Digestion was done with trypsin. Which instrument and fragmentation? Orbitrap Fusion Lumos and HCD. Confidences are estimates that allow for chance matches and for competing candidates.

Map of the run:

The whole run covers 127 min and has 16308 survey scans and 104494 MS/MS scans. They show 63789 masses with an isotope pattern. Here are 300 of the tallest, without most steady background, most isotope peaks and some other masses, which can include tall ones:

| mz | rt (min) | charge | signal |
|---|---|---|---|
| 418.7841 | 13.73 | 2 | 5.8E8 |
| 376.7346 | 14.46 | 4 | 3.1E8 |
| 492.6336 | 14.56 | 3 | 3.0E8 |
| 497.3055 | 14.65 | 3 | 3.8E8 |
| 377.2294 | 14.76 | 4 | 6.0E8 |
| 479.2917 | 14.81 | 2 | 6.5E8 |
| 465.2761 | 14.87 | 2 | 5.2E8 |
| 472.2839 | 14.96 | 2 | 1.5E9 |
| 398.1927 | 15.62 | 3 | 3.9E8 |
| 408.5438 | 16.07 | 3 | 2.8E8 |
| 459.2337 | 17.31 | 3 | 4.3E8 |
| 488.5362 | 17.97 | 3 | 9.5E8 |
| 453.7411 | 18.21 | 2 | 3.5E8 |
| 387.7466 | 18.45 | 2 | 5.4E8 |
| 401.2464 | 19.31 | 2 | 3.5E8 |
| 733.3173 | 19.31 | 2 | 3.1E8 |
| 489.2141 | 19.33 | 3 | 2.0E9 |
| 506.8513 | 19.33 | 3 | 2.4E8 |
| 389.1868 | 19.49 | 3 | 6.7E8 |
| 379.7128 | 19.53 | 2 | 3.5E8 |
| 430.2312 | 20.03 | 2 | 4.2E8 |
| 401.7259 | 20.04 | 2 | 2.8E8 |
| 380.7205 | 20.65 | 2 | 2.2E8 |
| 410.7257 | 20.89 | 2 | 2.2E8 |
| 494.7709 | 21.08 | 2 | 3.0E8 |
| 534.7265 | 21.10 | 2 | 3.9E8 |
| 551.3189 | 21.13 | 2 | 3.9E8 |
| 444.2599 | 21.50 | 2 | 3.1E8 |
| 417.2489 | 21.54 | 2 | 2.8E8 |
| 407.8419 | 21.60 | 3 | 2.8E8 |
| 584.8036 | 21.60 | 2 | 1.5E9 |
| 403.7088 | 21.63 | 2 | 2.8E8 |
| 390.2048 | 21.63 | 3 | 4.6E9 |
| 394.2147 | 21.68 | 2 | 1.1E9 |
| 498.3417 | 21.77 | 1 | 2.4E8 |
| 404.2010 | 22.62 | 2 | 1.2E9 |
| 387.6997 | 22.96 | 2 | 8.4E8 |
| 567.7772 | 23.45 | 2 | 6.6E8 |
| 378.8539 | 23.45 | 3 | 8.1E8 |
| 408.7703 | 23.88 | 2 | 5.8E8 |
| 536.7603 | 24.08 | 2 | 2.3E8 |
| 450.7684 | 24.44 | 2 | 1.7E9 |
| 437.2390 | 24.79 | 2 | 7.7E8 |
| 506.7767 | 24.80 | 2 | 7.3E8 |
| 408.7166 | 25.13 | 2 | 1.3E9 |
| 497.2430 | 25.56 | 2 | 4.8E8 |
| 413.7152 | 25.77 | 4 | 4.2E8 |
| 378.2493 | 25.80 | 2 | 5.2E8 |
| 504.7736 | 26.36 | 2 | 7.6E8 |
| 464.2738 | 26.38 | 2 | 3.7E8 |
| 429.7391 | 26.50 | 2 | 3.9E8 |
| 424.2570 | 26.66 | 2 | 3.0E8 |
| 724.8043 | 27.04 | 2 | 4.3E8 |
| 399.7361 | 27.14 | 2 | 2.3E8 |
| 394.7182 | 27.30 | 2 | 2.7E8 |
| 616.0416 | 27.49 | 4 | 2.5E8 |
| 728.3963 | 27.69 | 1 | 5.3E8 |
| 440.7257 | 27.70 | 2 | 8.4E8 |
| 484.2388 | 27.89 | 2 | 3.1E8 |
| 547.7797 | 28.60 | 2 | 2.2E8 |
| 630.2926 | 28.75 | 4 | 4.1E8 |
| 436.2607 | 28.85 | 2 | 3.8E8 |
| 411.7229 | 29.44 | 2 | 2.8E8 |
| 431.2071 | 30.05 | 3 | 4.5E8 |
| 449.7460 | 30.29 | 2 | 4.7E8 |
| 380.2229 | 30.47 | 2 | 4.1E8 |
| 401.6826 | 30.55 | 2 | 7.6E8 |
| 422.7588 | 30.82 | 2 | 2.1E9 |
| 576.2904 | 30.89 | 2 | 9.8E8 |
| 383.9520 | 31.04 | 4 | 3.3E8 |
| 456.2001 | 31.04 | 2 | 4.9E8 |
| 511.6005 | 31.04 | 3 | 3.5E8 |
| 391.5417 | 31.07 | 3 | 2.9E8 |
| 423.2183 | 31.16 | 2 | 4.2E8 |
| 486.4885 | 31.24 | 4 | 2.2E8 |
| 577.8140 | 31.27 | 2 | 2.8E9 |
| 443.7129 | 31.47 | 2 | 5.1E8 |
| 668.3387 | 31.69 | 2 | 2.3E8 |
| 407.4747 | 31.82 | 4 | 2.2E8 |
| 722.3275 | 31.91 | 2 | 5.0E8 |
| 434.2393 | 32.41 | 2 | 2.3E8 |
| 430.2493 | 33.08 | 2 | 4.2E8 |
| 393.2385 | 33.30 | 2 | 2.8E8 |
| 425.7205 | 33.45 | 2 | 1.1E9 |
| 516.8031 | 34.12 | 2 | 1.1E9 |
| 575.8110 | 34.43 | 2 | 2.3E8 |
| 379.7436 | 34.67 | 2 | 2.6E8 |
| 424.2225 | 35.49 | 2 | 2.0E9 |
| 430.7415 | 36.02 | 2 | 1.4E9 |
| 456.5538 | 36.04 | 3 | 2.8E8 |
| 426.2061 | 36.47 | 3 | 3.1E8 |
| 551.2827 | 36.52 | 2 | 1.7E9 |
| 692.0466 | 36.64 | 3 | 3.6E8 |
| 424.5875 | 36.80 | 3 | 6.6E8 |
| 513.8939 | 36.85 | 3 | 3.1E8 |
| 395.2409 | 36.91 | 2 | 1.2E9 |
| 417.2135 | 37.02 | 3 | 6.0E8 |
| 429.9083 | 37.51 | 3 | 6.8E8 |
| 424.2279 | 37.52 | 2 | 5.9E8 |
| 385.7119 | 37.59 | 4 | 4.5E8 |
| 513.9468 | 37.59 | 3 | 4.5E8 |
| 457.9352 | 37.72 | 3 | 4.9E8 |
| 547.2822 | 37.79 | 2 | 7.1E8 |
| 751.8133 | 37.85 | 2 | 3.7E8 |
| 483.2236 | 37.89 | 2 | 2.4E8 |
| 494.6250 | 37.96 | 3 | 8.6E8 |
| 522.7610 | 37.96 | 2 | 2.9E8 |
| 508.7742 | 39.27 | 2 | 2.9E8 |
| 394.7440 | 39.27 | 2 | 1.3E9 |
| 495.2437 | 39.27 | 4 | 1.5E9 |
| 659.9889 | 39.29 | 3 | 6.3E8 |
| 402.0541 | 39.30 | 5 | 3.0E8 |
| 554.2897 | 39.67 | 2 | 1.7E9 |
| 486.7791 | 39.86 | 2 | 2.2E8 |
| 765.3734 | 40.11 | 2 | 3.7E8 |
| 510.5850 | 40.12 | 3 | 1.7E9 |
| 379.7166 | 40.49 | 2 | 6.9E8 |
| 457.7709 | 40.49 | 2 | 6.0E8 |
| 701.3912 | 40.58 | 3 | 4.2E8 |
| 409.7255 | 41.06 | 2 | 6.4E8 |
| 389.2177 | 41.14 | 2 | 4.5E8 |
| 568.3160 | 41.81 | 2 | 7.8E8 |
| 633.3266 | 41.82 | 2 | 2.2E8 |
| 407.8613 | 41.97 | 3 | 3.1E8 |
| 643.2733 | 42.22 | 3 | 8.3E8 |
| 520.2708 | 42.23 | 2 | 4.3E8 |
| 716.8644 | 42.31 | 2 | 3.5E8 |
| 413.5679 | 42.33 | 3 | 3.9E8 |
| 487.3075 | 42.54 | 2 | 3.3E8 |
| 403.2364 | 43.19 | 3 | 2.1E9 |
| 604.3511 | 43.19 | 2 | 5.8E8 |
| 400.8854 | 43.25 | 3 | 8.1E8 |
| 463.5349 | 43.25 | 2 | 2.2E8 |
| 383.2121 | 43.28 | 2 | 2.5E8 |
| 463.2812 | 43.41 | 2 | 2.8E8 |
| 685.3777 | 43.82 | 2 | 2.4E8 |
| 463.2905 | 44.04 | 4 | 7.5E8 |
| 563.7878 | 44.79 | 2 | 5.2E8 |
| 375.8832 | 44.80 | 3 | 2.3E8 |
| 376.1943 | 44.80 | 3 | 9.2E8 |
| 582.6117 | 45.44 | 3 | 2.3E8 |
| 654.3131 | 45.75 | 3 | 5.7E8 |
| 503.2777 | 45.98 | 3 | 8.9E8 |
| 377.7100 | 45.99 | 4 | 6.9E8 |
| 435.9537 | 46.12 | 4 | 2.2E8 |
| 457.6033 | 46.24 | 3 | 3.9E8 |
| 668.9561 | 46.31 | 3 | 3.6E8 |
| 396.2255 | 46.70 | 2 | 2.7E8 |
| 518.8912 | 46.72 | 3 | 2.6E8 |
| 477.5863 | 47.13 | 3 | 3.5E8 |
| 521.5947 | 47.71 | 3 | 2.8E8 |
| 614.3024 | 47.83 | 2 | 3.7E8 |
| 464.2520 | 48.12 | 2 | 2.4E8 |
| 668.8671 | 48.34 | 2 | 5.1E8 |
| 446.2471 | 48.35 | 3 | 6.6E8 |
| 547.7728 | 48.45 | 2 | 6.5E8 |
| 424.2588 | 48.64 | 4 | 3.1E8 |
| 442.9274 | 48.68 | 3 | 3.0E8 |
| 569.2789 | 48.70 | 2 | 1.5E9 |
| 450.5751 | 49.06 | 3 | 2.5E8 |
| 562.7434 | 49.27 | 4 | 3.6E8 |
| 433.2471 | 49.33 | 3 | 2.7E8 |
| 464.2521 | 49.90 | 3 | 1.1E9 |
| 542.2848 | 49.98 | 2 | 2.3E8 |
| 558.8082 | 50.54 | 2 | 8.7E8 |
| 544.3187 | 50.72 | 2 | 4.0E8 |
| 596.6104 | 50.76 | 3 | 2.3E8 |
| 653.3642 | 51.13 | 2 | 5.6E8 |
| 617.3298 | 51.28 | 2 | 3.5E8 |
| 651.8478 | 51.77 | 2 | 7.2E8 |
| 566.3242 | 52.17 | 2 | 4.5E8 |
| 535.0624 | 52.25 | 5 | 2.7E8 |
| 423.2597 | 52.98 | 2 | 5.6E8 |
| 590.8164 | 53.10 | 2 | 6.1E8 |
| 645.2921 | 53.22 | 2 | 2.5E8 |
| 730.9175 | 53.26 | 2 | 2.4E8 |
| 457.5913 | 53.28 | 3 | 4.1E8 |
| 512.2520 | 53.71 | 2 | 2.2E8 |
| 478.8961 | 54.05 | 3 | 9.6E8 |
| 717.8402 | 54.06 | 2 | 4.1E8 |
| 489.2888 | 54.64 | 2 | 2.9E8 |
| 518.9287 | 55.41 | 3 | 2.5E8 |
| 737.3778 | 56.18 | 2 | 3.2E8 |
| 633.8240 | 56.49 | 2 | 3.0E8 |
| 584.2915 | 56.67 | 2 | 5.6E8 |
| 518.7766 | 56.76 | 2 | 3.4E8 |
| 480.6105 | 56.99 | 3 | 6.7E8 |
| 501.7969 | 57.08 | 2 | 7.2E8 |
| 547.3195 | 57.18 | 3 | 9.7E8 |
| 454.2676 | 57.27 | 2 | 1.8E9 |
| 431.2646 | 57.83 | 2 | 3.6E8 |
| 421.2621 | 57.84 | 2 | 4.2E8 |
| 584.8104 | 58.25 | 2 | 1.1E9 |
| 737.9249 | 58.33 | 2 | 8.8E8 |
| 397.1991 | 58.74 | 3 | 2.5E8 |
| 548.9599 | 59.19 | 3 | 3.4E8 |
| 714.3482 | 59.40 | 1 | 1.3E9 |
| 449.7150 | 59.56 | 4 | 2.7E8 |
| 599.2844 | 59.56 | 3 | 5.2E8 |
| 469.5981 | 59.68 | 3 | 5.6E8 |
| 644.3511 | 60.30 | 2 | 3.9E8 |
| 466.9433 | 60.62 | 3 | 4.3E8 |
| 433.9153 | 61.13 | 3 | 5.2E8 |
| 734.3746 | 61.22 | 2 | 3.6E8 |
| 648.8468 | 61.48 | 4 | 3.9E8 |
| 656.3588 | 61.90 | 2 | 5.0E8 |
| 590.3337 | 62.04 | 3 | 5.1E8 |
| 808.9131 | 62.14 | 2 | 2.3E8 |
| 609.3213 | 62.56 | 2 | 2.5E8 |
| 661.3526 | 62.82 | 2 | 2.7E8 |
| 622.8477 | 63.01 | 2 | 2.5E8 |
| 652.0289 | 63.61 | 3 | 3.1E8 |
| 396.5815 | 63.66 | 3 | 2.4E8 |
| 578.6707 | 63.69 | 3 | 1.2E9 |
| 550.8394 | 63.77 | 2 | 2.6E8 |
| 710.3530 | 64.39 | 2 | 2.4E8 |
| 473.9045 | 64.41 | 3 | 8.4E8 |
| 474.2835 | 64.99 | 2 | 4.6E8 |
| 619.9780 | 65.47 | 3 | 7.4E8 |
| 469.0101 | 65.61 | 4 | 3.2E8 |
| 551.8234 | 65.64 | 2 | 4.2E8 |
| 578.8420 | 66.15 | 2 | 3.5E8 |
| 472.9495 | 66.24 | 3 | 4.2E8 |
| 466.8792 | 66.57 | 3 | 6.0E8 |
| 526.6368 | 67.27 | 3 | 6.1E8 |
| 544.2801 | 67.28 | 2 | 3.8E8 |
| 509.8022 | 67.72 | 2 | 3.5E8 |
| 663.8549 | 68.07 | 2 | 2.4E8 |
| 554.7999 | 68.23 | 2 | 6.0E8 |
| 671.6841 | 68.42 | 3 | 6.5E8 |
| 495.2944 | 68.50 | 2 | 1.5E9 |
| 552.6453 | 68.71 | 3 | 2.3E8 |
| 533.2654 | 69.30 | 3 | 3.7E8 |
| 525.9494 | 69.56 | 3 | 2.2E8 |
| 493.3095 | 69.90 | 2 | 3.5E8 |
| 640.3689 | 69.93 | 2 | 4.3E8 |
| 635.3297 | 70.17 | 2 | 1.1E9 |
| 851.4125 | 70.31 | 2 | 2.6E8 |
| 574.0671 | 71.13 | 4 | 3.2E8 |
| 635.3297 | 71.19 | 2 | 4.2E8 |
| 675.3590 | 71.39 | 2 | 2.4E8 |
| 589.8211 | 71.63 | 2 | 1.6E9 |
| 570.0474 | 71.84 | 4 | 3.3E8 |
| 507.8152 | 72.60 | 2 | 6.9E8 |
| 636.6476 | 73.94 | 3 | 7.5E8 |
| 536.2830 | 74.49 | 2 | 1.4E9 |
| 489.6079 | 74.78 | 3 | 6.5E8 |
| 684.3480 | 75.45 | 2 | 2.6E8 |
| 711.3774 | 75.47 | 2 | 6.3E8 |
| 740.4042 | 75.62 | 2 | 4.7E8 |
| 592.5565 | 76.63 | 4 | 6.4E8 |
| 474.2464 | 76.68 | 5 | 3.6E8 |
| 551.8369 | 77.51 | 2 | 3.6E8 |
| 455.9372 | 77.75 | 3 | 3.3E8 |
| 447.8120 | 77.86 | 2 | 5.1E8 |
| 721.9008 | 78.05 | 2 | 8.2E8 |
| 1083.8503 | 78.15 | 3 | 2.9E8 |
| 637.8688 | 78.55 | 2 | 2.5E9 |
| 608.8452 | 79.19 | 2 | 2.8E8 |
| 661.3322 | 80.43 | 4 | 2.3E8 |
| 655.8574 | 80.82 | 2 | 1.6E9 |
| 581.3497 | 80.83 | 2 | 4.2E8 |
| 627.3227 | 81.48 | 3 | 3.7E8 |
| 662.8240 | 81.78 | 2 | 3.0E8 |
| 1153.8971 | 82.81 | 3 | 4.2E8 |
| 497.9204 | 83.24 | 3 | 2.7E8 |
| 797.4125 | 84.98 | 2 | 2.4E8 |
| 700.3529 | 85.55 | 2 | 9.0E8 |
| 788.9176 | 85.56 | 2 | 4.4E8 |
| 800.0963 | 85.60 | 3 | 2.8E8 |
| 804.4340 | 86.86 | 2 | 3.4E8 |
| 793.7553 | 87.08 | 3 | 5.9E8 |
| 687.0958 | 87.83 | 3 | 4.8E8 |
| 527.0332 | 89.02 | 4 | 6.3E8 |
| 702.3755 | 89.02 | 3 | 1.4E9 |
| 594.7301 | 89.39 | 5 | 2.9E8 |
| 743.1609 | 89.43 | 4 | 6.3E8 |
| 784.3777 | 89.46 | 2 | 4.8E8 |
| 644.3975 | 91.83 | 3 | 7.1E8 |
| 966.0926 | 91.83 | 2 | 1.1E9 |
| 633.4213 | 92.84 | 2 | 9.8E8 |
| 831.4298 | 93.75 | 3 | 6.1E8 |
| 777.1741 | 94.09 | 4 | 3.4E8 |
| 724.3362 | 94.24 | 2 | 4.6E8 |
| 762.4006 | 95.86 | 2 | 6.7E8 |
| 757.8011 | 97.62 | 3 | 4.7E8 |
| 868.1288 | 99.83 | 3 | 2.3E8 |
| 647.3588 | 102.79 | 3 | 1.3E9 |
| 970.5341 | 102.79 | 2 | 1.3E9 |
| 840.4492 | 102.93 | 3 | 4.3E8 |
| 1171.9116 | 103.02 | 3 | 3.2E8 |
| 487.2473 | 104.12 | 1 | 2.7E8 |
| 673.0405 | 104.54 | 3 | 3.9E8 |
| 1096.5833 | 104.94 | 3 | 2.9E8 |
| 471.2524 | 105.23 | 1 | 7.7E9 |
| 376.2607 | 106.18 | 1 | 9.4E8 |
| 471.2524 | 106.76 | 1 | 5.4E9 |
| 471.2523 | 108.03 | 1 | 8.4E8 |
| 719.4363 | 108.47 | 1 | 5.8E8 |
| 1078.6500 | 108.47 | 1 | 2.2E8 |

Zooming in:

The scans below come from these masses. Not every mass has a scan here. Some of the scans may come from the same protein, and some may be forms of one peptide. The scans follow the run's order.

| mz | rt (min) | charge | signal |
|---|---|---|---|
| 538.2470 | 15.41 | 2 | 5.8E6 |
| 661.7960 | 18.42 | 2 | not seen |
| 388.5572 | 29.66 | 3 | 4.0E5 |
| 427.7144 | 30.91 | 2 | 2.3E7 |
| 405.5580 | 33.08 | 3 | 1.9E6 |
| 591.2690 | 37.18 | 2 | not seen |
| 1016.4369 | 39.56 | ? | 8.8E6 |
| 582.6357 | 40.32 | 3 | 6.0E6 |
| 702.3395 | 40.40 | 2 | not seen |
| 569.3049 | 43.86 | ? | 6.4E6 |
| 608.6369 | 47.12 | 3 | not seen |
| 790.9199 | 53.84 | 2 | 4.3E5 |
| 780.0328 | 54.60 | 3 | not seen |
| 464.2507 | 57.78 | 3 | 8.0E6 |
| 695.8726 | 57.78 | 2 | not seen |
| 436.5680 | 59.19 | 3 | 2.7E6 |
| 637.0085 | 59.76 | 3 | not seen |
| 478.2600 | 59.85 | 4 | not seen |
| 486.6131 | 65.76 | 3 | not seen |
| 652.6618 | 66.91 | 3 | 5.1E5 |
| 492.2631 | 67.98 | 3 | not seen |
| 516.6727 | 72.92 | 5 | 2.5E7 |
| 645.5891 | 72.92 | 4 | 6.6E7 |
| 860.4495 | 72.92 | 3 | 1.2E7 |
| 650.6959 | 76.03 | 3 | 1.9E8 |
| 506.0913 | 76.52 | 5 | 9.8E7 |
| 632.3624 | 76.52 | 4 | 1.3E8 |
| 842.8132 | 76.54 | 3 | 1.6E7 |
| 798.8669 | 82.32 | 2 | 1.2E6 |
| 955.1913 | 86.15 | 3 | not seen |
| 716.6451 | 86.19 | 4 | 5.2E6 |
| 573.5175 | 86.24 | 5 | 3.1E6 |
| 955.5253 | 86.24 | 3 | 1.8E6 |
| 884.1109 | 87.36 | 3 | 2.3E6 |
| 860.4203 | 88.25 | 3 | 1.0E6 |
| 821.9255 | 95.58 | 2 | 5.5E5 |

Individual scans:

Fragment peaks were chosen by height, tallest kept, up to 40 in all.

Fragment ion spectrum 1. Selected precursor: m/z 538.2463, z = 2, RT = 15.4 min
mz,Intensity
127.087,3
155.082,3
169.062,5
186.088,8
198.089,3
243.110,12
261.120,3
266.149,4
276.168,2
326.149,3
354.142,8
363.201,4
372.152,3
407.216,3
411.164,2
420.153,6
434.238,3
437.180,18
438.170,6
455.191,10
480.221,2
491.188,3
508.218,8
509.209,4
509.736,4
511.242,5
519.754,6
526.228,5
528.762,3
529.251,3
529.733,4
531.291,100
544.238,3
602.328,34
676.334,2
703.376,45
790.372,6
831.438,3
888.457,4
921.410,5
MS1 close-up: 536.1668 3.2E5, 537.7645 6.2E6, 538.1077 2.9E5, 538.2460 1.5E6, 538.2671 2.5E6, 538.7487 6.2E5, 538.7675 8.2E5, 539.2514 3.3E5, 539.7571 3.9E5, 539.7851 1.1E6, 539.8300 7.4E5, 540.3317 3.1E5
Peak annotations:
127.087,a2
155.082,b2
509.736,y8++
529.733,p-NH3++
676.334,y5
790.372,y6
921.410,y7
Candidates, best first:
  GPMNEDREK - 0.90
Likely interfering peptide: EGGQTAPASTR (2+, m/z 537.76): y2 276.168, y3 363.201, b4 372.152, y4 434.238, y5 531.291, b6 544.238, y6 602.328, y7 703.376, y8 831.438, y9 888.457

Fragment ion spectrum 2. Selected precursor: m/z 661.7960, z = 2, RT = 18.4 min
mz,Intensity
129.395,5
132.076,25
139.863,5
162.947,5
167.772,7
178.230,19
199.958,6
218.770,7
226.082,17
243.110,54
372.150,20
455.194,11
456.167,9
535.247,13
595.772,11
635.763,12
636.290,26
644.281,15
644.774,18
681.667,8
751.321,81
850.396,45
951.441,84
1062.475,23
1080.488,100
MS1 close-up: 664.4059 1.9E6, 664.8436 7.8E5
Peak annotations:
226.082,b2-NH3
243.110,b2
372.150,b3
455.194,b4-H2O
456.167,b4-NH3
535.247,y5
595.772,y11-H2O++
636.290,y6
751.321,y7
850.396,y8
951.441,y9
1062.475,y10-H2O
1080.488,y10
Candidates, best first:
  NQETVDTESSGR - 0.99

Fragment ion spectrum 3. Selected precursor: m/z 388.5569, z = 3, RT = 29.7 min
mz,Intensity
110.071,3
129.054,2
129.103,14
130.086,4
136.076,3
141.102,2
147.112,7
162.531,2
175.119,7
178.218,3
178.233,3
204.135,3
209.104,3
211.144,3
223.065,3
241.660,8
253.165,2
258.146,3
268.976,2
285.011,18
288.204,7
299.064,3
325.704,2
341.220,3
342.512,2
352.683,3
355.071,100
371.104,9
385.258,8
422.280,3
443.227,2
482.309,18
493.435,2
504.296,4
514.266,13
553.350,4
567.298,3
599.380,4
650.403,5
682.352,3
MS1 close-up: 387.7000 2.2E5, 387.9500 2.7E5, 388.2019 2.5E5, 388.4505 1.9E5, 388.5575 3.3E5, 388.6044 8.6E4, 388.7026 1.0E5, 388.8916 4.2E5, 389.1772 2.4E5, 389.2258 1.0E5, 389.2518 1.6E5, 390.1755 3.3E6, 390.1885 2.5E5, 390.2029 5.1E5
Peak annotations:
175.119,y1
241.660,y4++
258.146,b2
288.204,y2
325.704,y6++
385.258,y3
443.227,b4
482.309,y4
514.266,b5
553.350,y5
650.403,y6
682.352,b7
Candidates, best first:
  KEGQAPAPPIR - 0.99

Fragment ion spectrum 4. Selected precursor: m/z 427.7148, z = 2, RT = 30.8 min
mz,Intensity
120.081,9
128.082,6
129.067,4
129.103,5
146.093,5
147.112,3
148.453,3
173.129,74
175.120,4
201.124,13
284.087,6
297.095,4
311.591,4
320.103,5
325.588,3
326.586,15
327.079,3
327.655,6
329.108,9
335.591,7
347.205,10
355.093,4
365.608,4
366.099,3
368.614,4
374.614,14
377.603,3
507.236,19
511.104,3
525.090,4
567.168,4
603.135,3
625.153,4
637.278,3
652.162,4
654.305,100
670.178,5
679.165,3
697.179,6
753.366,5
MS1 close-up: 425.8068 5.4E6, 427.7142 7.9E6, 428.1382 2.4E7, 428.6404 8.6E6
Peak annotations:
120.081,immonium F
173.129,a2
175.120,y1
201.124,b2
327.655,y5++
347.205,y3
507.236,y4
637.278,y5-NH3
654.305,y5
Candidates, best first:
  TVFC[Carbamidomethyl]TAR - 0.99

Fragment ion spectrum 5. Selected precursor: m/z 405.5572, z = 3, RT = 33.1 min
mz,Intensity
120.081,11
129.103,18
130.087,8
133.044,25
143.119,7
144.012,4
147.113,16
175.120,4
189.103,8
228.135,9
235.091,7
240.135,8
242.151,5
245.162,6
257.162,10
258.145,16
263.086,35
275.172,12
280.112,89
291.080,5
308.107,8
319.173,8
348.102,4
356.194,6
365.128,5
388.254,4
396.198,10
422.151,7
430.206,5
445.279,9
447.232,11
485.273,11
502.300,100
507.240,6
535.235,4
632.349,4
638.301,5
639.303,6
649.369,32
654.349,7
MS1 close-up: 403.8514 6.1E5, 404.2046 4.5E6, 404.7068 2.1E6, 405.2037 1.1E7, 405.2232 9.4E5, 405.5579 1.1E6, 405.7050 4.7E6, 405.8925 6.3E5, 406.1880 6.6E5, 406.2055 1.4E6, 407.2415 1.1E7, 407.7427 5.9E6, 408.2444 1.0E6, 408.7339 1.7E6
Peak annotations:
175.120,y1
319.173,y3
430.206,y4-NH3
447.232,y4
654.349,b6
Candidates, best first:
  DEKPLALQSGR via the M+1 peak - 0.60

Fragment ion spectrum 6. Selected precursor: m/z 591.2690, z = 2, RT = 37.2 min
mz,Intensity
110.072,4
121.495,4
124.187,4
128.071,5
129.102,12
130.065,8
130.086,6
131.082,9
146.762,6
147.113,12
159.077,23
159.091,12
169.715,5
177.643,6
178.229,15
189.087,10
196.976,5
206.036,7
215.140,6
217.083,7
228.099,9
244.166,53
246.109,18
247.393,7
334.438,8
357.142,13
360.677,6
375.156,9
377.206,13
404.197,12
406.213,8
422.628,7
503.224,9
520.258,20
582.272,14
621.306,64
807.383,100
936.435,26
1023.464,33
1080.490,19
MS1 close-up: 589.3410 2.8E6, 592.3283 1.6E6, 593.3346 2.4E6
Peak annotations:
129.102,y1-H2O
130.086,y1-NH3
131.082,a2
147.113,y1
159.077,b2
159.091,immonium W
189.087,SE-CO internal
217.083,SE internal
228.099,b3-H2O
246.109,b3
357.142,b4-H2O
375.156,b4
404.197,y6++
406.213,y3
503.224,y4-NH3
520.258,y4
582.272,p-H2O++
621.306,y5
807.383,y6
936.435,y7
1023.464,y8
1080.490,y9
Candidates, best first:
  TGSEWTNC[Carbamidomethyl]VK - 0.99

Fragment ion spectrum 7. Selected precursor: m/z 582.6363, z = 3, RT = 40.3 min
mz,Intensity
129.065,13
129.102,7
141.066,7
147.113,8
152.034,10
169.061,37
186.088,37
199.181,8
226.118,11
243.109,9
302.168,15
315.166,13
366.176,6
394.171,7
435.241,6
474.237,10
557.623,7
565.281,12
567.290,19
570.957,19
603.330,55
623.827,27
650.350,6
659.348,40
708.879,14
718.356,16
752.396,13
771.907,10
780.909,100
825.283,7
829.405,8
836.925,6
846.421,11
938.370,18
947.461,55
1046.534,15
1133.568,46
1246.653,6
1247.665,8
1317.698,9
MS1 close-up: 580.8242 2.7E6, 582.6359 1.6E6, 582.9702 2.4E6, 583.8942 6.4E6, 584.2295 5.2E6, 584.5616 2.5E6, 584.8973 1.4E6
Peak annotations:
129.102,y1-H2O
147.113,y1
169.061,b2-NH3
186.088,b2
243.109,b3
302.168,y5++
315.166,GSVA internal
435.241,y3
474.237,y8++
567.290,y10++
603.330,y5
623.827,y11++
650.350,y12-H2O++
659.348,y12++
708.879,y13++
718.356,y6
752.396,y14++
771.907,y15-H2O++
780.909,y15++
846.421,y7
947.461,y8
1046.534,y9
1133.568,y10
1246.653,y11
1247.665,y11 isotope
1317.698,y12
Candidates, best first:
  GQGSVALSVTQDPAC[Carbamidomethyl]KK - 0.99

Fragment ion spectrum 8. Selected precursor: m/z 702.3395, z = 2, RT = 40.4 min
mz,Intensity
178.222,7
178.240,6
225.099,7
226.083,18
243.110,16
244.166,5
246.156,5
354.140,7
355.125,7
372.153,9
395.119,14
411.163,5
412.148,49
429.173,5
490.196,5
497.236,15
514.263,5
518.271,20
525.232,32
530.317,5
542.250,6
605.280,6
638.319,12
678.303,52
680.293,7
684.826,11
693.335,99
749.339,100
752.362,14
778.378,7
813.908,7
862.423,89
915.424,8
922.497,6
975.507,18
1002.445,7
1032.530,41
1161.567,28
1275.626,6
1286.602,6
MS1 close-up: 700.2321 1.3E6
Peak annotations:
225.099,b2-H2O
226.083,b2-NH3
243.110,b2
246.156,y2
354.140,b3-H2O
355.125,b3-NH3
372.153,b3
411.163,b4-H2O
412.148,b4-NH3
429.173,b4
518.271,y5
525.232,b5-NH3
638.319,y12++
678.303,y6
693.335,p-H2O++
749.339,y7
862.423,y8
975.507,y9
1032.530,y10
1161.567,y11
1275.626,y12
Candidates, best first:
  QNEGLLAC[Carbamidomethyl]GTNAR - 0.99

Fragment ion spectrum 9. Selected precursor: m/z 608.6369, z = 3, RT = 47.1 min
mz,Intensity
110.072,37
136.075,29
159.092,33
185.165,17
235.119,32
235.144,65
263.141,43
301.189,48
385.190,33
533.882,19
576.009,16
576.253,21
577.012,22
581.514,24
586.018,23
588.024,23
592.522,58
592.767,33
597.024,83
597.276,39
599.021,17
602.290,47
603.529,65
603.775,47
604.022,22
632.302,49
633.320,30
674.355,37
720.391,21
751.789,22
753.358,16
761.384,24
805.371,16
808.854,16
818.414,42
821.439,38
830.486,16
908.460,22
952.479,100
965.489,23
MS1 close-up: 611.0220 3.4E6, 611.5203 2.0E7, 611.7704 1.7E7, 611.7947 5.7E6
Peak annotations:
110.072,immonium H
159.092,immonium W
301.189,y3
602.290,p-NH3+++
674.355,y6
818.414,y14++
908.460,y8
Candidates, best first:
  WDLQHPHPHPFEPGK via the M+2 peak - 0.55

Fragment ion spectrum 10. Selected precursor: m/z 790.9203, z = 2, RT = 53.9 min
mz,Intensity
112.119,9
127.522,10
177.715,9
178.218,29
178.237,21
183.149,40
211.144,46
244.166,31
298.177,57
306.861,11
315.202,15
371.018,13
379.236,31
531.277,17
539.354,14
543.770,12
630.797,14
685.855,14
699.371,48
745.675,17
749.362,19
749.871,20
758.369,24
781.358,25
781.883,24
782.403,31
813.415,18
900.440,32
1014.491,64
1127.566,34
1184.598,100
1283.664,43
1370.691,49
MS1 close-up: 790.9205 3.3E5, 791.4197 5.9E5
Peak annotations:
183.149,a2
211.144,b2
244.166,y2
298.177,b3
315.202,y3
379.236,b4-H2O
531.277,y5
685.855,y14++
699.371,y7
782.403,p-NH3++
813.415,y8
900.440,y9
1014.491,y10
1127.566,y11
1184.598,y12
1283.664,y13
1370.691,y14
Candidates, best first:
  PLSVGLNSNPASEAPK - 0.99

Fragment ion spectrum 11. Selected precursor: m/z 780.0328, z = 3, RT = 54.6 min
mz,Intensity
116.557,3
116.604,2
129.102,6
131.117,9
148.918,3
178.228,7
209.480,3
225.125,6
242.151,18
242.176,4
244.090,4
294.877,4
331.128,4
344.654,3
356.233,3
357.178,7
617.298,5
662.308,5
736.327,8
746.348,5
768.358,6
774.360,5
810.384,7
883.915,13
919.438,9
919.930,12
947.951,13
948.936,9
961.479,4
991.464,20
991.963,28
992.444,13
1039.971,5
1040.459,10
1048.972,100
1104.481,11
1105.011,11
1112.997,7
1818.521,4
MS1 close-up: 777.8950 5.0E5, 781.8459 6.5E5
Peak annotations:
225.125,b2-NH3
242.151,b2
331.128,QDS internal
357.178,b3
662.308,y6
746.348,y13++
774.360,p-NH3+++
810.384,y14++
883.915,y15++
919.438,y16++
947.951,y17++
991.464,y18++
991.963,y18++ isotope
1039.971,y19-H2O++
1040.459,y19-NH3++
1048.972,y19++
1104.481,y20-NH3++
1112.997,y20++
Candidates, best first:
  LQDSGAFQC[Carbamidomethyl]VARDEVTGEEAR - 0.90

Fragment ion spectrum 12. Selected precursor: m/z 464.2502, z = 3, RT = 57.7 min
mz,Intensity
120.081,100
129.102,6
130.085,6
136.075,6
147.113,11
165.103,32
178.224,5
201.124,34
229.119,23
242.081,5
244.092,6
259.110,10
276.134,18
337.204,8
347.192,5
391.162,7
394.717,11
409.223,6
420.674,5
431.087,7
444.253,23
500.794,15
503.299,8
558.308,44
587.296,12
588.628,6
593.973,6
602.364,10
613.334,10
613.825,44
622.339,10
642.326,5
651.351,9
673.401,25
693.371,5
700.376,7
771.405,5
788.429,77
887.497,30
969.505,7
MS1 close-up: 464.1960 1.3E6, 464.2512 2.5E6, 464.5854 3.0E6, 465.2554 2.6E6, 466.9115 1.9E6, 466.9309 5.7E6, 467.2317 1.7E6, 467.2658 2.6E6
Peak annotations:
120.081,immonium F
129.102,y1-H2O
130.085,y1-NH3
147.113,y1
201.124,DL-CO internal
229.119,DL internal
244.092,QD internal
259.110,b2-NH3
276.134,b2
337.204,y6++
347.192,y3
391.162,b3
394.717,y7++
444.253,y8++
500.794,y9++
503.299,y4
558.308,y10++
602.364,y5
613.334,y11-H2O++
613.825,y11-NH3++
622.339,y11++
673.401,y6
771.405,y7-NH3
788.429,y7
887.497,y8
Candidates, best first:
  FQDLVDAVRAEK - 0.99

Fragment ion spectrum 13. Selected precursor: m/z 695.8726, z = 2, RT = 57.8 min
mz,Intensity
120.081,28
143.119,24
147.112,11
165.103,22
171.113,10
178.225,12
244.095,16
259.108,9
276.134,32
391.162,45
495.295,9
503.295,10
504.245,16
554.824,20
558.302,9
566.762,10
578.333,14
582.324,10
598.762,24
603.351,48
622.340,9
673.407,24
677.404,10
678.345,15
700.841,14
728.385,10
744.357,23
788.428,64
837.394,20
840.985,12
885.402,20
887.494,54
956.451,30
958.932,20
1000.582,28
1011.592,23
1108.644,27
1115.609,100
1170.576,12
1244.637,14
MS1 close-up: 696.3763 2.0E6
Same neutral mass as scan 12, at another charge and at about the same time. The peaks in common include scan 12's b2, b3, y1, y4, y6, y7, y8 and y11++.
Peak annotations:
120.081,immonium F
143.119,AV-CO internal
147.112,y1
171.113,AV internal
244.095,QD internal
259.108,b2-NH3
276.134,b2
391.162,b3
503.295,y4
504.245,b4
558.302,b10++
622.340,y11++
673.407,y6
788.428,y7
887.494,y8
1000.582,y9
1115.609,y10
1244.637,b11
Candidates, best first:
  FQDLVDAVRAEK - 0.99

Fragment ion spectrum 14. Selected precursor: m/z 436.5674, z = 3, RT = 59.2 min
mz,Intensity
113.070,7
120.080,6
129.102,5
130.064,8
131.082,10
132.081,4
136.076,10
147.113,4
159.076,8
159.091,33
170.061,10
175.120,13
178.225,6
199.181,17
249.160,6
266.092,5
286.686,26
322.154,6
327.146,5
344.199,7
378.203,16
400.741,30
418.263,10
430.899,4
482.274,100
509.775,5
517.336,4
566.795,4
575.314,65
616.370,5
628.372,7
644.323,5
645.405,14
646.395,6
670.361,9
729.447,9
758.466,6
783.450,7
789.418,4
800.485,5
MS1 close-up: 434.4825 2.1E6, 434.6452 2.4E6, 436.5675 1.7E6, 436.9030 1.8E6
Peak annotations:
131.082,a2
136.076,immonium Y
159.076,b2
159.091,immonium W
175.120,y1
286.686,y4++
327.146,b3-H2O
344.199,y5++
400.741,y6++
482.274,y7++
566.795,y8-NH3++
575.314,y8++
670.361,y5-NH3
783.450,y6-NH3
Candidates, best first:
  GTWYLDQIRR - 0.99

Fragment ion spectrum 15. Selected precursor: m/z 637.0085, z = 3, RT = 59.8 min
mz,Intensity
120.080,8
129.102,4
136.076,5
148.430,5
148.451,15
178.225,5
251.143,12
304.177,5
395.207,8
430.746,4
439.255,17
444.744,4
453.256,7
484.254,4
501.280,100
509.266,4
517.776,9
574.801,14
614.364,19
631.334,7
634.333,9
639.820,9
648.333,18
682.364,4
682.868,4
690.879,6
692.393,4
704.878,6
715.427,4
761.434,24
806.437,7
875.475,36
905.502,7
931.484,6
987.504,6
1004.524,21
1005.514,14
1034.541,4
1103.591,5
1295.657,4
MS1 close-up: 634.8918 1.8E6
Peak annotations:
120.080,immonium F
136.076,immonium Y
251.143,y4++
304.177,b2
395.207,b6-NH3++
444.744,b7-NH3++
453.256,b7++
484.254,y4-NH3
501.280,y4
509.266,b8-NH3++
517.776,b8++
574.801,b9++
614.364,y5
631.334,p-NH3+++
639.820,b10-NH3++
648.333,b10++
692.393,b5
704.878,b11++
761.434,y6
806.437,b6
875.475,y7
905.502,b7
987.504,y8-NH3
1004.524,y8
1034.541,b8
1103.591,y9
1295.657,b10
Candidates, best first:
  FRKPYNVENFIPQTR - 0.99

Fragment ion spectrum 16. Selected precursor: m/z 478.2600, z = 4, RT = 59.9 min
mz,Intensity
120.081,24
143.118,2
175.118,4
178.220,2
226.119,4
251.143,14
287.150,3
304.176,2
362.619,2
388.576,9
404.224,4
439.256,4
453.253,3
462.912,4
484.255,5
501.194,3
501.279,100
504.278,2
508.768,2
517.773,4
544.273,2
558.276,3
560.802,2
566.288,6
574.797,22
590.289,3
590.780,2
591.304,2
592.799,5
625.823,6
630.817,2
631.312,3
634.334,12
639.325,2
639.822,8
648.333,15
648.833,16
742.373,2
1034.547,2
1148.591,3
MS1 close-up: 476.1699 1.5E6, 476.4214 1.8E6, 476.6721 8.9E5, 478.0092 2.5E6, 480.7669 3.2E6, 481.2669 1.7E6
Peak annotations:
120.081,immonium F
175.118,y1
226.119,PQ internal
251.143,y4++
287.150,b2-NH3
304.176,b2
404.224,y3
453.253,b7++
484.255,y4-NH3
501.279,y4
508.768,b8-H2O++
517.773,b8++
566.288,b9-NH3++
574.797,b9++
639.325,b10-H2O++
639.822,b10-NH3++
648.333,b10++
648.833,b10++ isotope
1034.547,b8
1148.591,b9
Candidates, best first:
  FRKPYNVENFIPQTR via the M+1 peak - 0.99

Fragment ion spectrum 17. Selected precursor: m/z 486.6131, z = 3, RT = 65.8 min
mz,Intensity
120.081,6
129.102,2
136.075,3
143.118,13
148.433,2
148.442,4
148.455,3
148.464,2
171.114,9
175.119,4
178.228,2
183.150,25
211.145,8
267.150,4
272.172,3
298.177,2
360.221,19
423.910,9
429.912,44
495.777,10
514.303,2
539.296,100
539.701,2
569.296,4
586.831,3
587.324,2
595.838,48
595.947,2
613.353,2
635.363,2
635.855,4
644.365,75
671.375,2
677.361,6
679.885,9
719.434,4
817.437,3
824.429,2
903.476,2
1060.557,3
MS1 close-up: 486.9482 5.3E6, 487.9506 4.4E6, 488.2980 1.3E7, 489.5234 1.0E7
Peak annotations:
120.081,immonium F
143.118,a2
171.114,b2
175.119,y1
183.150,PL-CO internal
211.145,PL internal
298.177,PLS internal
360.221,y5++
429.912,y11+++
495.777,y8++
539.296,y9++
569.296,PLSGVD internal
586.831,y10-H2O++
587.324,y10-NH3++
595.838,y10++
635.363,y11-H2O++
635.855,y11-NH3++
644.365,y11++
671.375,y12-NH3++
679.885,y12++
719.434,y5
817.437,y6-NH3
1060.557,y9-NH3
Candidates, best first:
  VAPLSGVDFQLRR - 0.99

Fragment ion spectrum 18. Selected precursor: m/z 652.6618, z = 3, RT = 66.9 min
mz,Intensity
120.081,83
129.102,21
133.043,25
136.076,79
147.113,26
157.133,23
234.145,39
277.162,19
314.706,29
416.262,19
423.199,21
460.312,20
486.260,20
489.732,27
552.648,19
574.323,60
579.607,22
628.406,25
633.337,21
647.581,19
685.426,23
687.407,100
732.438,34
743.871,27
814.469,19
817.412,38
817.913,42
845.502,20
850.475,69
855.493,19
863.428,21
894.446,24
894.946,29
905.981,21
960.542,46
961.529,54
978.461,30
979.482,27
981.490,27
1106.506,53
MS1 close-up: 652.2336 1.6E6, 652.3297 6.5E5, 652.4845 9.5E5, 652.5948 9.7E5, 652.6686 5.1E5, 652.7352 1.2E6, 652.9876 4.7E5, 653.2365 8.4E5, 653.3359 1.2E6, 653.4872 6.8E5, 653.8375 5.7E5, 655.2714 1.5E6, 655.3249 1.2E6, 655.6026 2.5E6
Peak annotations:
129.102,y1-H2O
136.076,immonium Y
147.113,y1
423.199,b4
489.732,b9++
574.323,y5
633.337,b6
687.407,y6
850.475,y7
863.428,b8
978.461,b9
1106.506,b10
Candidates, best first:
  LN[Deamidated]GHPITEDQYLENALK - 0.95

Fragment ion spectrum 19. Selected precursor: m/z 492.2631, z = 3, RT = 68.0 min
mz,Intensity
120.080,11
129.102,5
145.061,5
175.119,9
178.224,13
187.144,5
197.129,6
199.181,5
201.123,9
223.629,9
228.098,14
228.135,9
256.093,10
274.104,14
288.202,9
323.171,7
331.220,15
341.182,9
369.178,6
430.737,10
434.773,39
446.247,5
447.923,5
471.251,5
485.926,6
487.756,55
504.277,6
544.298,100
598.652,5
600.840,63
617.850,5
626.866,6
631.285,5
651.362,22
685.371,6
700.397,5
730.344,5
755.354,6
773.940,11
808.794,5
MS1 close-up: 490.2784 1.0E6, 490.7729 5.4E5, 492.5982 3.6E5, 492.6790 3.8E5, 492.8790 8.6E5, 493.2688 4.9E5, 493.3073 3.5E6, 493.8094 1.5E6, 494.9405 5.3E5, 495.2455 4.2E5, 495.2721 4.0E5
Peak annotations:
145.061,a2
175.119,y1
223.629,y3++
228.135,LN internal
256.093,b3-H2O
274.104,b3
331.220,y2
369.178,b4-H2O
430.737,y7++
446.247,y3
485.926,p-H2O+++
487.756,y8++
544.298,y9++
600.840,y10++
631.285,y5-NH3
651.362,y11++
730.344,y6-NH3
Candidates, best first:
  DGTLLNLVSDDRR via the M+1 peak - 0.99

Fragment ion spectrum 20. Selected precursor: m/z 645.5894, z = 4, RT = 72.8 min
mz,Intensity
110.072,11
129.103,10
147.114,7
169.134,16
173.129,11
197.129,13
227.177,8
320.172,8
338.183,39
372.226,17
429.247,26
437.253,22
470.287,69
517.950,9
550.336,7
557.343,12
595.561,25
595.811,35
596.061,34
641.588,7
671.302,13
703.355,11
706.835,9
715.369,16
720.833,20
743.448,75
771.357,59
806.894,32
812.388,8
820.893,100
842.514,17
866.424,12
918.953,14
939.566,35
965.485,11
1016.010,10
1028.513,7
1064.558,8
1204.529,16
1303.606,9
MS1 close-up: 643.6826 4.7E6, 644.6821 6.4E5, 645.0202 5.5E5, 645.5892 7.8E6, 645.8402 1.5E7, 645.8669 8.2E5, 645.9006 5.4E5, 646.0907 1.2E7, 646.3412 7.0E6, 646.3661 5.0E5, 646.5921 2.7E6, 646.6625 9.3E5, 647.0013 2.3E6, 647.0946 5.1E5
Peak annotations:
110.072,immonium H
129.103,y1-H2O
147.114,y1
169.134,VP-CO internal
173.129,a2
197.129,VP internal
320.172,b3-H2O
338.183,b3
372.226,y3
429.247,y4
437.253,b4
470.287,y9++
517.950,y15+++
550.336,b5
557.343,y5
595.561,y22++++
595.811,y22++++ isotope
596.061,y22++++ 2nd isotope
743.448,y7
771.357,b14++
820.893,b15++
842.514,y8
918.953,b17++
939.566,y9
1028.513,b9
Candidates, best first:
  SLHVLDTFDGHFDGVPVVSKGPQK - 0.99

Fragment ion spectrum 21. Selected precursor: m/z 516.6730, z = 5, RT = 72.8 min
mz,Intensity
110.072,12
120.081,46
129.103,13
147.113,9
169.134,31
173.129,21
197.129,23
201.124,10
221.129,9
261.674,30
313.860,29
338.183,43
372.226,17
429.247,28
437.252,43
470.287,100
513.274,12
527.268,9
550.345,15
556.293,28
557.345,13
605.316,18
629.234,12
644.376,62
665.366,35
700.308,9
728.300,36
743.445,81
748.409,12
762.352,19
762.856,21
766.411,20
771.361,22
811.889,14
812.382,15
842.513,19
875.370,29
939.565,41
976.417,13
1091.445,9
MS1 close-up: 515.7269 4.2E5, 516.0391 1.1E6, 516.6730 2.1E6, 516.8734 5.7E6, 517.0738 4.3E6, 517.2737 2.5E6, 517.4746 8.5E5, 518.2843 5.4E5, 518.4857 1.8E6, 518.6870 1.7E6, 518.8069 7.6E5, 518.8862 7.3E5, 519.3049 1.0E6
The same neutral mass as scan 20, at another charge and at about the same time. The peaks in common include scan 20's y1, y3, y4, y5, y7, y8, y9 and y9++.
Peak annotations:
110.072,immonium H
120.081,immonium F
129.103,y1-H2O
147.113,y1
169.134,VP-CO internal
173.129,a2
197.129,VP internal
201.124,b2
313.860,y9+++
338.183,b3
372.226,y3
429.247,y4
437.252,b4
470.287,y9++
556.293,y16+++
557.345,y5
605.316,y17+++
644.376,y6
665.366,b6
743.445,y7
748.409,b7-H2O
762.352,b14-H2O++
762.856,b14-H2O++ isotope
766.411,b7
771.361,b14++
811.889,b15-H2O++
842.513,y8
939.565,y9
Candidates, best first:
  SLHVLDTFDGHFDGVPVVSKGPQK - 0.99

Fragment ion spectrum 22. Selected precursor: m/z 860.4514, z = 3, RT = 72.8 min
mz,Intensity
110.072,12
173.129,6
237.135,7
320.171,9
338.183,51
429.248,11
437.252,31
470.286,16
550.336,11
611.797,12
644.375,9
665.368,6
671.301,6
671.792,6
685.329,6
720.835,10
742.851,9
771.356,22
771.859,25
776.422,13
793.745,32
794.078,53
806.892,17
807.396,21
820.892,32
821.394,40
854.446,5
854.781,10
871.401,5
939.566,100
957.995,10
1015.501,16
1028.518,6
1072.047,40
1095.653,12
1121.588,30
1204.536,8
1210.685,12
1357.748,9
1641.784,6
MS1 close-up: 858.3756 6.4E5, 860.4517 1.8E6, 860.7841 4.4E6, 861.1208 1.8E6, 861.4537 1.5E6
Same neutral mass as scan 21, in a different charge state and at about the same time. Recurring here: that scan's b3, b4, b6, b14++, y4, y6, y9 and y9++.
Peak annotations:
110.072,immonium H
173.129,a2
237.135,HV internal
320.171,b3-H2O
338.183,b3
429.248,y4
437.252,b4
470.286,y9++
550.336,b5
611.797,b11++
644.375,y6
665.368,b6
685.329,b12++
742.851,b13++
771.356,b14++
771.859,b14++ isotope
776.422,y15++
793.745,y22+++
794.078,y22+++ isotope
820.892,b15++
821.394,b15++ isotope
854.446,p-H2O+++
854.781,p-NH3+++
939.566,y9
957.995,y18++
1015.501,y19++
1028.518,b9
1072.047,y20++
1095.653,y11
1121.588,y21++
1210.685,y12
1357.748,y13
Candidates, best first:
  SLHVLDTFDGHFDGVPVVSKGPQK - 0.99

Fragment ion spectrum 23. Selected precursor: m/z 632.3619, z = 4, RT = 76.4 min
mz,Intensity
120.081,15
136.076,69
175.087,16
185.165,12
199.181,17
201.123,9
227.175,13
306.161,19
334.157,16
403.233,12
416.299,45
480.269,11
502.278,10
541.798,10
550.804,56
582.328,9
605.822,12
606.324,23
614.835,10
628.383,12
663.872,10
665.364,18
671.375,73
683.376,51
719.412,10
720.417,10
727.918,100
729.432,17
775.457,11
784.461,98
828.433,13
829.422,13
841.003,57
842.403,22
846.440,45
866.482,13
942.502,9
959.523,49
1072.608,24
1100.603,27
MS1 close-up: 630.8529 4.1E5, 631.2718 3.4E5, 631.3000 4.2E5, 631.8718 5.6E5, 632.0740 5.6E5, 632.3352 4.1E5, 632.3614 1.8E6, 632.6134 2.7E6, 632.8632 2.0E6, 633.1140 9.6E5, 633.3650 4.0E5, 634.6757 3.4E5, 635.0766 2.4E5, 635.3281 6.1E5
Peak annotations:
136.076,immonium Y
199.181,LL-CO internal
201.123,LS internal
227.175,LL internal
416.299,y3
502.278,y8++
541.798,y9-H2O++
550.804,y9++
582.328,b6
606.324,y10-NH3++
614.835,y10++
628.383,y5
665.364,b7-H2O
671.375,y11++
683.376,b7
719.412,y12-NH3++
727.918,y12++
729.432,y6
775.457,y13-H2O++
784.461,y13++
828.433,b8-H2O
841.003,y14++
846.440,b8
866.482,y7
942.502,b9-NH3
959.523,b9
1072.608,b10
1100.603,y9
Candidates, best first:
  VPLSANTYLLLIQPHHTPDLRK - 0.75
  PVLSANTYLLLIQPHHTPDLRK - 0.20

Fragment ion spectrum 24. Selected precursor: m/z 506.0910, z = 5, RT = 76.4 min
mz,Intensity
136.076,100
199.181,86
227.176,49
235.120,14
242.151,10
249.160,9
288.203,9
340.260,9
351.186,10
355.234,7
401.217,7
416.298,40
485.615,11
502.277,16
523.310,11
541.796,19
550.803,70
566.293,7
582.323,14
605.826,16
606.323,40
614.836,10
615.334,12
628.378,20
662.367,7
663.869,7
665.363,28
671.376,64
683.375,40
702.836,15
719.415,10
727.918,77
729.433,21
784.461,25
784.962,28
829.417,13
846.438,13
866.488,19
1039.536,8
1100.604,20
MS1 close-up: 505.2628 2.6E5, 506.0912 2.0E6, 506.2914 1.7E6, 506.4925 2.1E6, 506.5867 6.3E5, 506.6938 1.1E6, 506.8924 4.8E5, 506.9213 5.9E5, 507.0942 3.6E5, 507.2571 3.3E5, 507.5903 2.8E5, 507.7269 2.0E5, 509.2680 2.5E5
Peak annotations:
136.076,immonium Y
199.181,LL-CO internal
227.176,LL internal
235.120,PH internal
242.151,IQ internal
340.260,LLL internal
355.234,LIQ internal
416.298,y3
485.615,y12+++
502.277,y8++
523.310,y13+++
541.796,y9-H2O++
550.803,y9++
582.323,b6
605.826,y10-H2O++
606.323,y10-NH3++
614.836,y10++
615.334,y10++ isotope
628.378,y5
662.367,y11-H2O++
665.363,b7-H2O
671.376,y11++
683.375,b7
727.918,y12++
729.433,y6
784.461,y13++
784.962,y13++ isotope
829.417,b8-NH3
846.438,b8
866.488,y7
1100.604,y9
Candidates, best first:
  VPLSANTYLLLIQPHHTPDLRK - 0.98

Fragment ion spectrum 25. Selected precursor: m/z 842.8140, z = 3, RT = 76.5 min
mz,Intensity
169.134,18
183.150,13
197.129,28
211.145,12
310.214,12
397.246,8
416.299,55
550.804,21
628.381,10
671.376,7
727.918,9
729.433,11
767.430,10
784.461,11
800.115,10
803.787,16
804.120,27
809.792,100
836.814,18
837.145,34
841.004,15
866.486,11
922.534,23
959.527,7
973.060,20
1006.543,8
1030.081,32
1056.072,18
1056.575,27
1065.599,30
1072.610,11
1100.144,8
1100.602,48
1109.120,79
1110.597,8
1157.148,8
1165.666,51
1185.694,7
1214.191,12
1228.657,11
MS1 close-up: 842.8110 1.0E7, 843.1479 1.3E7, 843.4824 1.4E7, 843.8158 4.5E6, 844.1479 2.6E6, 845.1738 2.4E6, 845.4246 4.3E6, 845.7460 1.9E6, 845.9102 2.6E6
The same neutral mass as scan 24, at another charge and at about the same time. Shared peaks include that scan's y5, y6, y7, y9, y9++, y11++, y12++ and y13++.
Peak annotations:
169.134,a2
183.150,PL-CO internal
197.129,b2
211.145,PL internal
310.214,b3
397.246,b4
416.299,y3
550.804,y9++
628.381,y5
671.376,y11++
727.918,y12++
729.433,y6
784.461,y13++
809.792,y21+++
836.814,p-H2O+++
837.145,p-NH3+++
841.004,y14++
866.486,y7
922.534,y15++
959.527,b9
973.060,y16++
1030.081,y17++
1056.072,b19++
1056.575,b19++ isotope
1065.599,y18++
1072.610,b10
1100.602,y9
1109.120,y19++
1157.148,y20-NH3++
1165.666,y20++
1185.694,b11
1214.191,y21++
1228.657,y10
Candidates, best first:
  VPLSANTYLLLIQPHHTPDLRK - 0.99

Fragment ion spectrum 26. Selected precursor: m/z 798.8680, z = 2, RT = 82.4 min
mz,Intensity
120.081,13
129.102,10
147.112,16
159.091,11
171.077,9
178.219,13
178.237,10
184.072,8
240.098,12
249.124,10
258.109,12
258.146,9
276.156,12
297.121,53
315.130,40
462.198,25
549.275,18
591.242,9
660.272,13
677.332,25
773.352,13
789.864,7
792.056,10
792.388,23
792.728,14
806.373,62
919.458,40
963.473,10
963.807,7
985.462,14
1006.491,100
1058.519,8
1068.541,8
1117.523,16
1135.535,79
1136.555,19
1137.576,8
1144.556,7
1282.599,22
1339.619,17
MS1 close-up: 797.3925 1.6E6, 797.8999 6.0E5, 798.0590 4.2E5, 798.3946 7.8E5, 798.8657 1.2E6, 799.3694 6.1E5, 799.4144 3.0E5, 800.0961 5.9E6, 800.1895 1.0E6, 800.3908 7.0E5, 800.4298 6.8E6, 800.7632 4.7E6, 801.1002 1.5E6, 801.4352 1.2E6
Peak annotations:
120.081,immonium F
129.102,y1-H2O
147.112,y1
171.077,b2
240.098,b3-H2O
258.109,b3
258.146,y2-H2O
276.156,y2
297.121,b4-H2O
315.130,b4
462.198,b5
549.275,y4
591.242,b6
677.332,y5
773.352,b8-H2O
789.864,p-H2O++
806.373,y6
919.458,y7
1006.491,y8
1117.523,y9-H2O
1135.535,y9
1282.599,y10
1339.619,y11
Candidates, best first:
  [Acetyl]-AGSGFESLEQC[Carbamidomethyl]LEK - 0.99

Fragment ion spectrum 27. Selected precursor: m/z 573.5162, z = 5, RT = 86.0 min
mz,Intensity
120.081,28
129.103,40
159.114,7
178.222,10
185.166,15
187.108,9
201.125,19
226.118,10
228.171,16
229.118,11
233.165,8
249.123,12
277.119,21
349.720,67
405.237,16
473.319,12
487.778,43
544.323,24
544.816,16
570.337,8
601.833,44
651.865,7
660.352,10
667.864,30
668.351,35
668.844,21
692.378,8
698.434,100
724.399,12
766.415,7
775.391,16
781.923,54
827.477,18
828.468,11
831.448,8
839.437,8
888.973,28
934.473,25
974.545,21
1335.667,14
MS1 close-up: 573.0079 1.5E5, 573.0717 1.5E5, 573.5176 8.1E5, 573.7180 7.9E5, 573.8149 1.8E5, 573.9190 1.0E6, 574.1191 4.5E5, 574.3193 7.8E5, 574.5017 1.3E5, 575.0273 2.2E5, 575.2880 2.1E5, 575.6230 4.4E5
Peak annotations:
120.081,immonium F
129.103,y1-H2O
201.125,ID-CO internal
226.118,PQ internal
228.171,b2
229.118,ID internal
249.123,FE-CO internal
277.119,FE internal
349.720,y6++
405.237,y7-H2O++
473.319,y4
487.778,y8++
544.323,y9++
601.833,y10++
667.864,b11++
698.434,y6
724.399,b12++
781.923,b13++
827.477,y7
831.448,b14++
888.973,b15++
974.545,y8
Candidates, best first:
  VKPQQLVQHFEIDVDIFEPQGIRK - 0.90

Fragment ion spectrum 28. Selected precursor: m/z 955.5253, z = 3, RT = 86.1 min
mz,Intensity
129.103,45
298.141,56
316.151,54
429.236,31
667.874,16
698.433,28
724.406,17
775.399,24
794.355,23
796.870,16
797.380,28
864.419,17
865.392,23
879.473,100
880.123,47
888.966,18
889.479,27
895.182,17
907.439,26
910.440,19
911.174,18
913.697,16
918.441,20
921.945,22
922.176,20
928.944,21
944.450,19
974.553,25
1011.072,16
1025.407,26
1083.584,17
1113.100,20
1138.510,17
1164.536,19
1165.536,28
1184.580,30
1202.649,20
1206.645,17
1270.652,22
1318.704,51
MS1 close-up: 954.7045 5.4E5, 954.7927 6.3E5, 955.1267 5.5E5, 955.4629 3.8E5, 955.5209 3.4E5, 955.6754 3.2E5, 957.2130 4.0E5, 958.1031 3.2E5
Peak annotations:
129.103,y1-H2O
667.874,b11++
698.433,y6
724.406,b12++
879.473,y22+++
888.966,b15++
974.553,y8
1083.584,b18++
1202.649,y10
1318.704,y22++
Candidates, best first:
  VKPQQLVQHFEIDVDIFEPQGIRK via the M+1 peak - 0.90

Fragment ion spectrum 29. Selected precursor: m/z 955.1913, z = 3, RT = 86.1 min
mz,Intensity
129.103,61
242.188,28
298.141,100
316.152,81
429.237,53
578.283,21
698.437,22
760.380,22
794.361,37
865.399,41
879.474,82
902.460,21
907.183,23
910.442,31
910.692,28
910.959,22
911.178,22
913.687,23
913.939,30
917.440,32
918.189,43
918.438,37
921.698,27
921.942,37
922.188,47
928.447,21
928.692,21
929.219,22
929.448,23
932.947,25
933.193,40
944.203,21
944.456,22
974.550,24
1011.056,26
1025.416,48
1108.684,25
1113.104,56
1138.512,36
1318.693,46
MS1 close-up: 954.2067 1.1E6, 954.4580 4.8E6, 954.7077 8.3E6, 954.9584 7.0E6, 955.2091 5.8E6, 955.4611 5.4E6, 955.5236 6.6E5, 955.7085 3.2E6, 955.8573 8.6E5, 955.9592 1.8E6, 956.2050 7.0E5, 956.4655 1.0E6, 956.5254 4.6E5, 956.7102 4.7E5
Peak annotations:
129.103,y1-H2O
698.437,y6
974.550,y8
1318.693,y22++
Candidates, best first:
  VKPQQLVQHFEIDVDIFEPQGIRK - 0.60

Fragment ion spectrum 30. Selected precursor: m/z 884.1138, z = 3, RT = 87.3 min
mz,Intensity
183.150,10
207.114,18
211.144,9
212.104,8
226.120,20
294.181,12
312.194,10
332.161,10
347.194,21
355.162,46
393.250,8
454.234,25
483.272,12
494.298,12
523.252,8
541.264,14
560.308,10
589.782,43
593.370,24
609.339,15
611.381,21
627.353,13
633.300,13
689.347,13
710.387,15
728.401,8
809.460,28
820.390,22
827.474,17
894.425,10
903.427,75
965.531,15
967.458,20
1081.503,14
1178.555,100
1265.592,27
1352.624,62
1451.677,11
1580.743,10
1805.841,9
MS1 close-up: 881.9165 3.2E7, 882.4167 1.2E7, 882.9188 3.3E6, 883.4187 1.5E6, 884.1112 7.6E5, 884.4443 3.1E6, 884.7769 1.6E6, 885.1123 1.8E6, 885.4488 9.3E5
Peak annotations:
183.150,PI-CO internal
207.114,a2
211.144,PI internal
212.104,PN internal
226.120,PQ internal
294.181,PIT-H2O internal
312.194,PIT internal
332.161,b3
347.194,y3
355.162,PQE internal
454.234,VPQE internal
541.264,PQEVS internal
560.308,y5
589.782,y10++
611.381,PITVTV internal
627.353,b6-H2O
633.300,y11++
689.347,y6
728.401,b7-H2O
820.390,y7
827.474,b8-H2O
894.425,y16-H2O++
903.427,y16++
967.458,y8
1081.503,y9
1178.555,y10
1265.592,y11
1352.624,y12
1451.677,y13
1580.743,y14
1805.841,y16
Candidates, best first:
  SFPITVTVPQEVSSPNFMENVAEK - 0.99

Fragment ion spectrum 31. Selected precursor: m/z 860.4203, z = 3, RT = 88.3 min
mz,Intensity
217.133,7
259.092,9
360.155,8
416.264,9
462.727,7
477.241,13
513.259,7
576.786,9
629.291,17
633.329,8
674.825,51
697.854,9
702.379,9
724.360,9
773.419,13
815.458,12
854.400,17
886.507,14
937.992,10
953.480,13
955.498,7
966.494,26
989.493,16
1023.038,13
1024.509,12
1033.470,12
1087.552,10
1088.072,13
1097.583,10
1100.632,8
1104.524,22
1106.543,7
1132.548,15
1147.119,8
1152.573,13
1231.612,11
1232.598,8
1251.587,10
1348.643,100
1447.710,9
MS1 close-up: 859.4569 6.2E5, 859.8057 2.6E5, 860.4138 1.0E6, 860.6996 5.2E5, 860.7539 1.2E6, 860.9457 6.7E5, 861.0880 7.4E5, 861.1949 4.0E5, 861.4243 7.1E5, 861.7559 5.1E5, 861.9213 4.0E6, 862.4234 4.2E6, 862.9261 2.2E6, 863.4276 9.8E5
Peak annotations:
259.092,b2
360.155,PFD internal
416.264,y3
674.825,y11++
724.360,y12++
773.419,y6
989.493,y8
1033.470,b9
1104.524,y9
1132.548,b10
1152.573,y20-NH3++
1231.612,b11
1251.587,y10
1348.643,y11
1447.710,y12
Candidates, best first:
  EEIFGPVTC[Carbamidomethyl]VVPFDSEEEVIQR - 0.90

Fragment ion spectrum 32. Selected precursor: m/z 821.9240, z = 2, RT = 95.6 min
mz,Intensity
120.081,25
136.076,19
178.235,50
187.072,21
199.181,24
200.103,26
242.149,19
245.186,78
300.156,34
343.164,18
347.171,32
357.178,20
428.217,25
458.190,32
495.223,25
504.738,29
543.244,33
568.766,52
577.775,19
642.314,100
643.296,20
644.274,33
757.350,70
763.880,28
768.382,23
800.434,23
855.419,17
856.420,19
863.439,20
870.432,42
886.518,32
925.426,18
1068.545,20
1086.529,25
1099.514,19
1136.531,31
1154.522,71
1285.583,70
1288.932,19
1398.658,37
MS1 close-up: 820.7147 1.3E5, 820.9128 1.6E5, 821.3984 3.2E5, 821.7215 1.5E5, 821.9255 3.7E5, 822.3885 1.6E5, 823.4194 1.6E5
Peak annotations:
187.072,b2
245.186,y2
300.156,b3
343.164,QDV internal
357.178,LQD internal
428.217,b4
458.190,QDVD internal
543.244,b5
642.314,b6
757.350,b7
886.518,y8
925.426,b9
1136.531,b11-H2O
1154.522,b11
1285.583,b12
1398.658,b13
Candidates, best first:
  DALQDVDPATQMLLL - 0.99

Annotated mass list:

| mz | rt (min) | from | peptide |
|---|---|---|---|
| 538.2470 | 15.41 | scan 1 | GPMNEDREK |
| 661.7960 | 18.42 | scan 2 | NQETVDTESSGR |
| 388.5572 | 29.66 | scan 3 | KEGQAPAPPIR |
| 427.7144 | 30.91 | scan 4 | TVFC[Carbamidomethyl]TAR |
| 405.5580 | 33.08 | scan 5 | DEKPLALQSGR via the M+1 peak (uncertain) |
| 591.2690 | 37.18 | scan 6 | TGSEWTNC[Carbamidomethyl]VK |
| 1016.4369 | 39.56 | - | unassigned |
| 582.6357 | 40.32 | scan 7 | GQGSVALSVTQDPAC[Carbamidomethyl]KK |
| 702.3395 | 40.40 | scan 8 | QNEGLLAC[Carbamidomethyl]GTNAR |
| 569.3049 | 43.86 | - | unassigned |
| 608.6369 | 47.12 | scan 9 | WDLQHPHPHPFEPGK via the M+2 peak (uncertain) |
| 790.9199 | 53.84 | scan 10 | PLSVGLNSNPASEAPK |
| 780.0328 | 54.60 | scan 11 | LQDSGAFQC[Carbamidomethyl]VARDEVTGEEAR |
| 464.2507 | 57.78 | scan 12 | FQDLVDAVRAEK |
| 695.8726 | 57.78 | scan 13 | FQDLVDAVRAEK |
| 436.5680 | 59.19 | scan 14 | GTWYLDQIRR |
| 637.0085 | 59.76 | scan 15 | FRKPYNVENFIPQTR |
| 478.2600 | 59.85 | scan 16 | FRKPYNVENFIPQTR via the M+1 peak |
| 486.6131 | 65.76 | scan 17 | VAPLSGVDFQLRR |
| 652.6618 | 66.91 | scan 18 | LN[Deamidated]GHPITEDQYLENALK |
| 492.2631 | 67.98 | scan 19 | DGTLLNLVSDDRR via the M+1 peak |
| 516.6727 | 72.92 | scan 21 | SLHVLDTFDGHFDGVPVVSKGPQK |
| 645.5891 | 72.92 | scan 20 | SLHVLDTFDGHFDGVPVVSKGPQK |
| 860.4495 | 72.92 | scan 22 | SLHVLDTFDGHFDGVPVVSKGPQK |
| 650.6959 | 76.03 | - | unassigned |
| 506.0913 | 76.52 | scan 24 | VPLSANTYLLLIQPHHTPDLRK |
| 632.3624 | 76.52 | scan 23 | VPLSANTYLLLIQPHHTPDLRK (uncertain) |
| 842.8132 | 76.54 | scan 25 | VPLSANTYLLLIQPHHTPDLRK |
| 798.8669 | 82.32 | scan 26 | [Acetyl]-AGSGFESLEQC[Carbamidomethyl]LEK |
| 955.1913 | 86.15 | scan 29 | VKPQQLVQHFEIDVDIFEPQGIRK (uncertain) |
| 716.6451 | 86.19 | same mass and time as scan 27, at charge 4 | VKPQQLVQHFEIDVDIFEPQGIRK |
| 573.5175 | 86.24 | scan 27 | VKPQQLVQHFEIDVDIFEPQGIRK |
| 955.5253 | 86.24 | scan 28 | VKPQQLVQHFEIDVDIFEPQGIRK via the M+1 peak |
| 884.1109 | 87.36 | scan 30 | SFPITVTVPQEVSSPNFMENVAEK |
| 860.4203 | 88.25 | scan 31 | EEIFGPVTC[Carbamidomethyl]VVPFDSEEEVIQR |
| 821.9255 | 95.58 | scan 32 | DALQDVDPATQMLLL |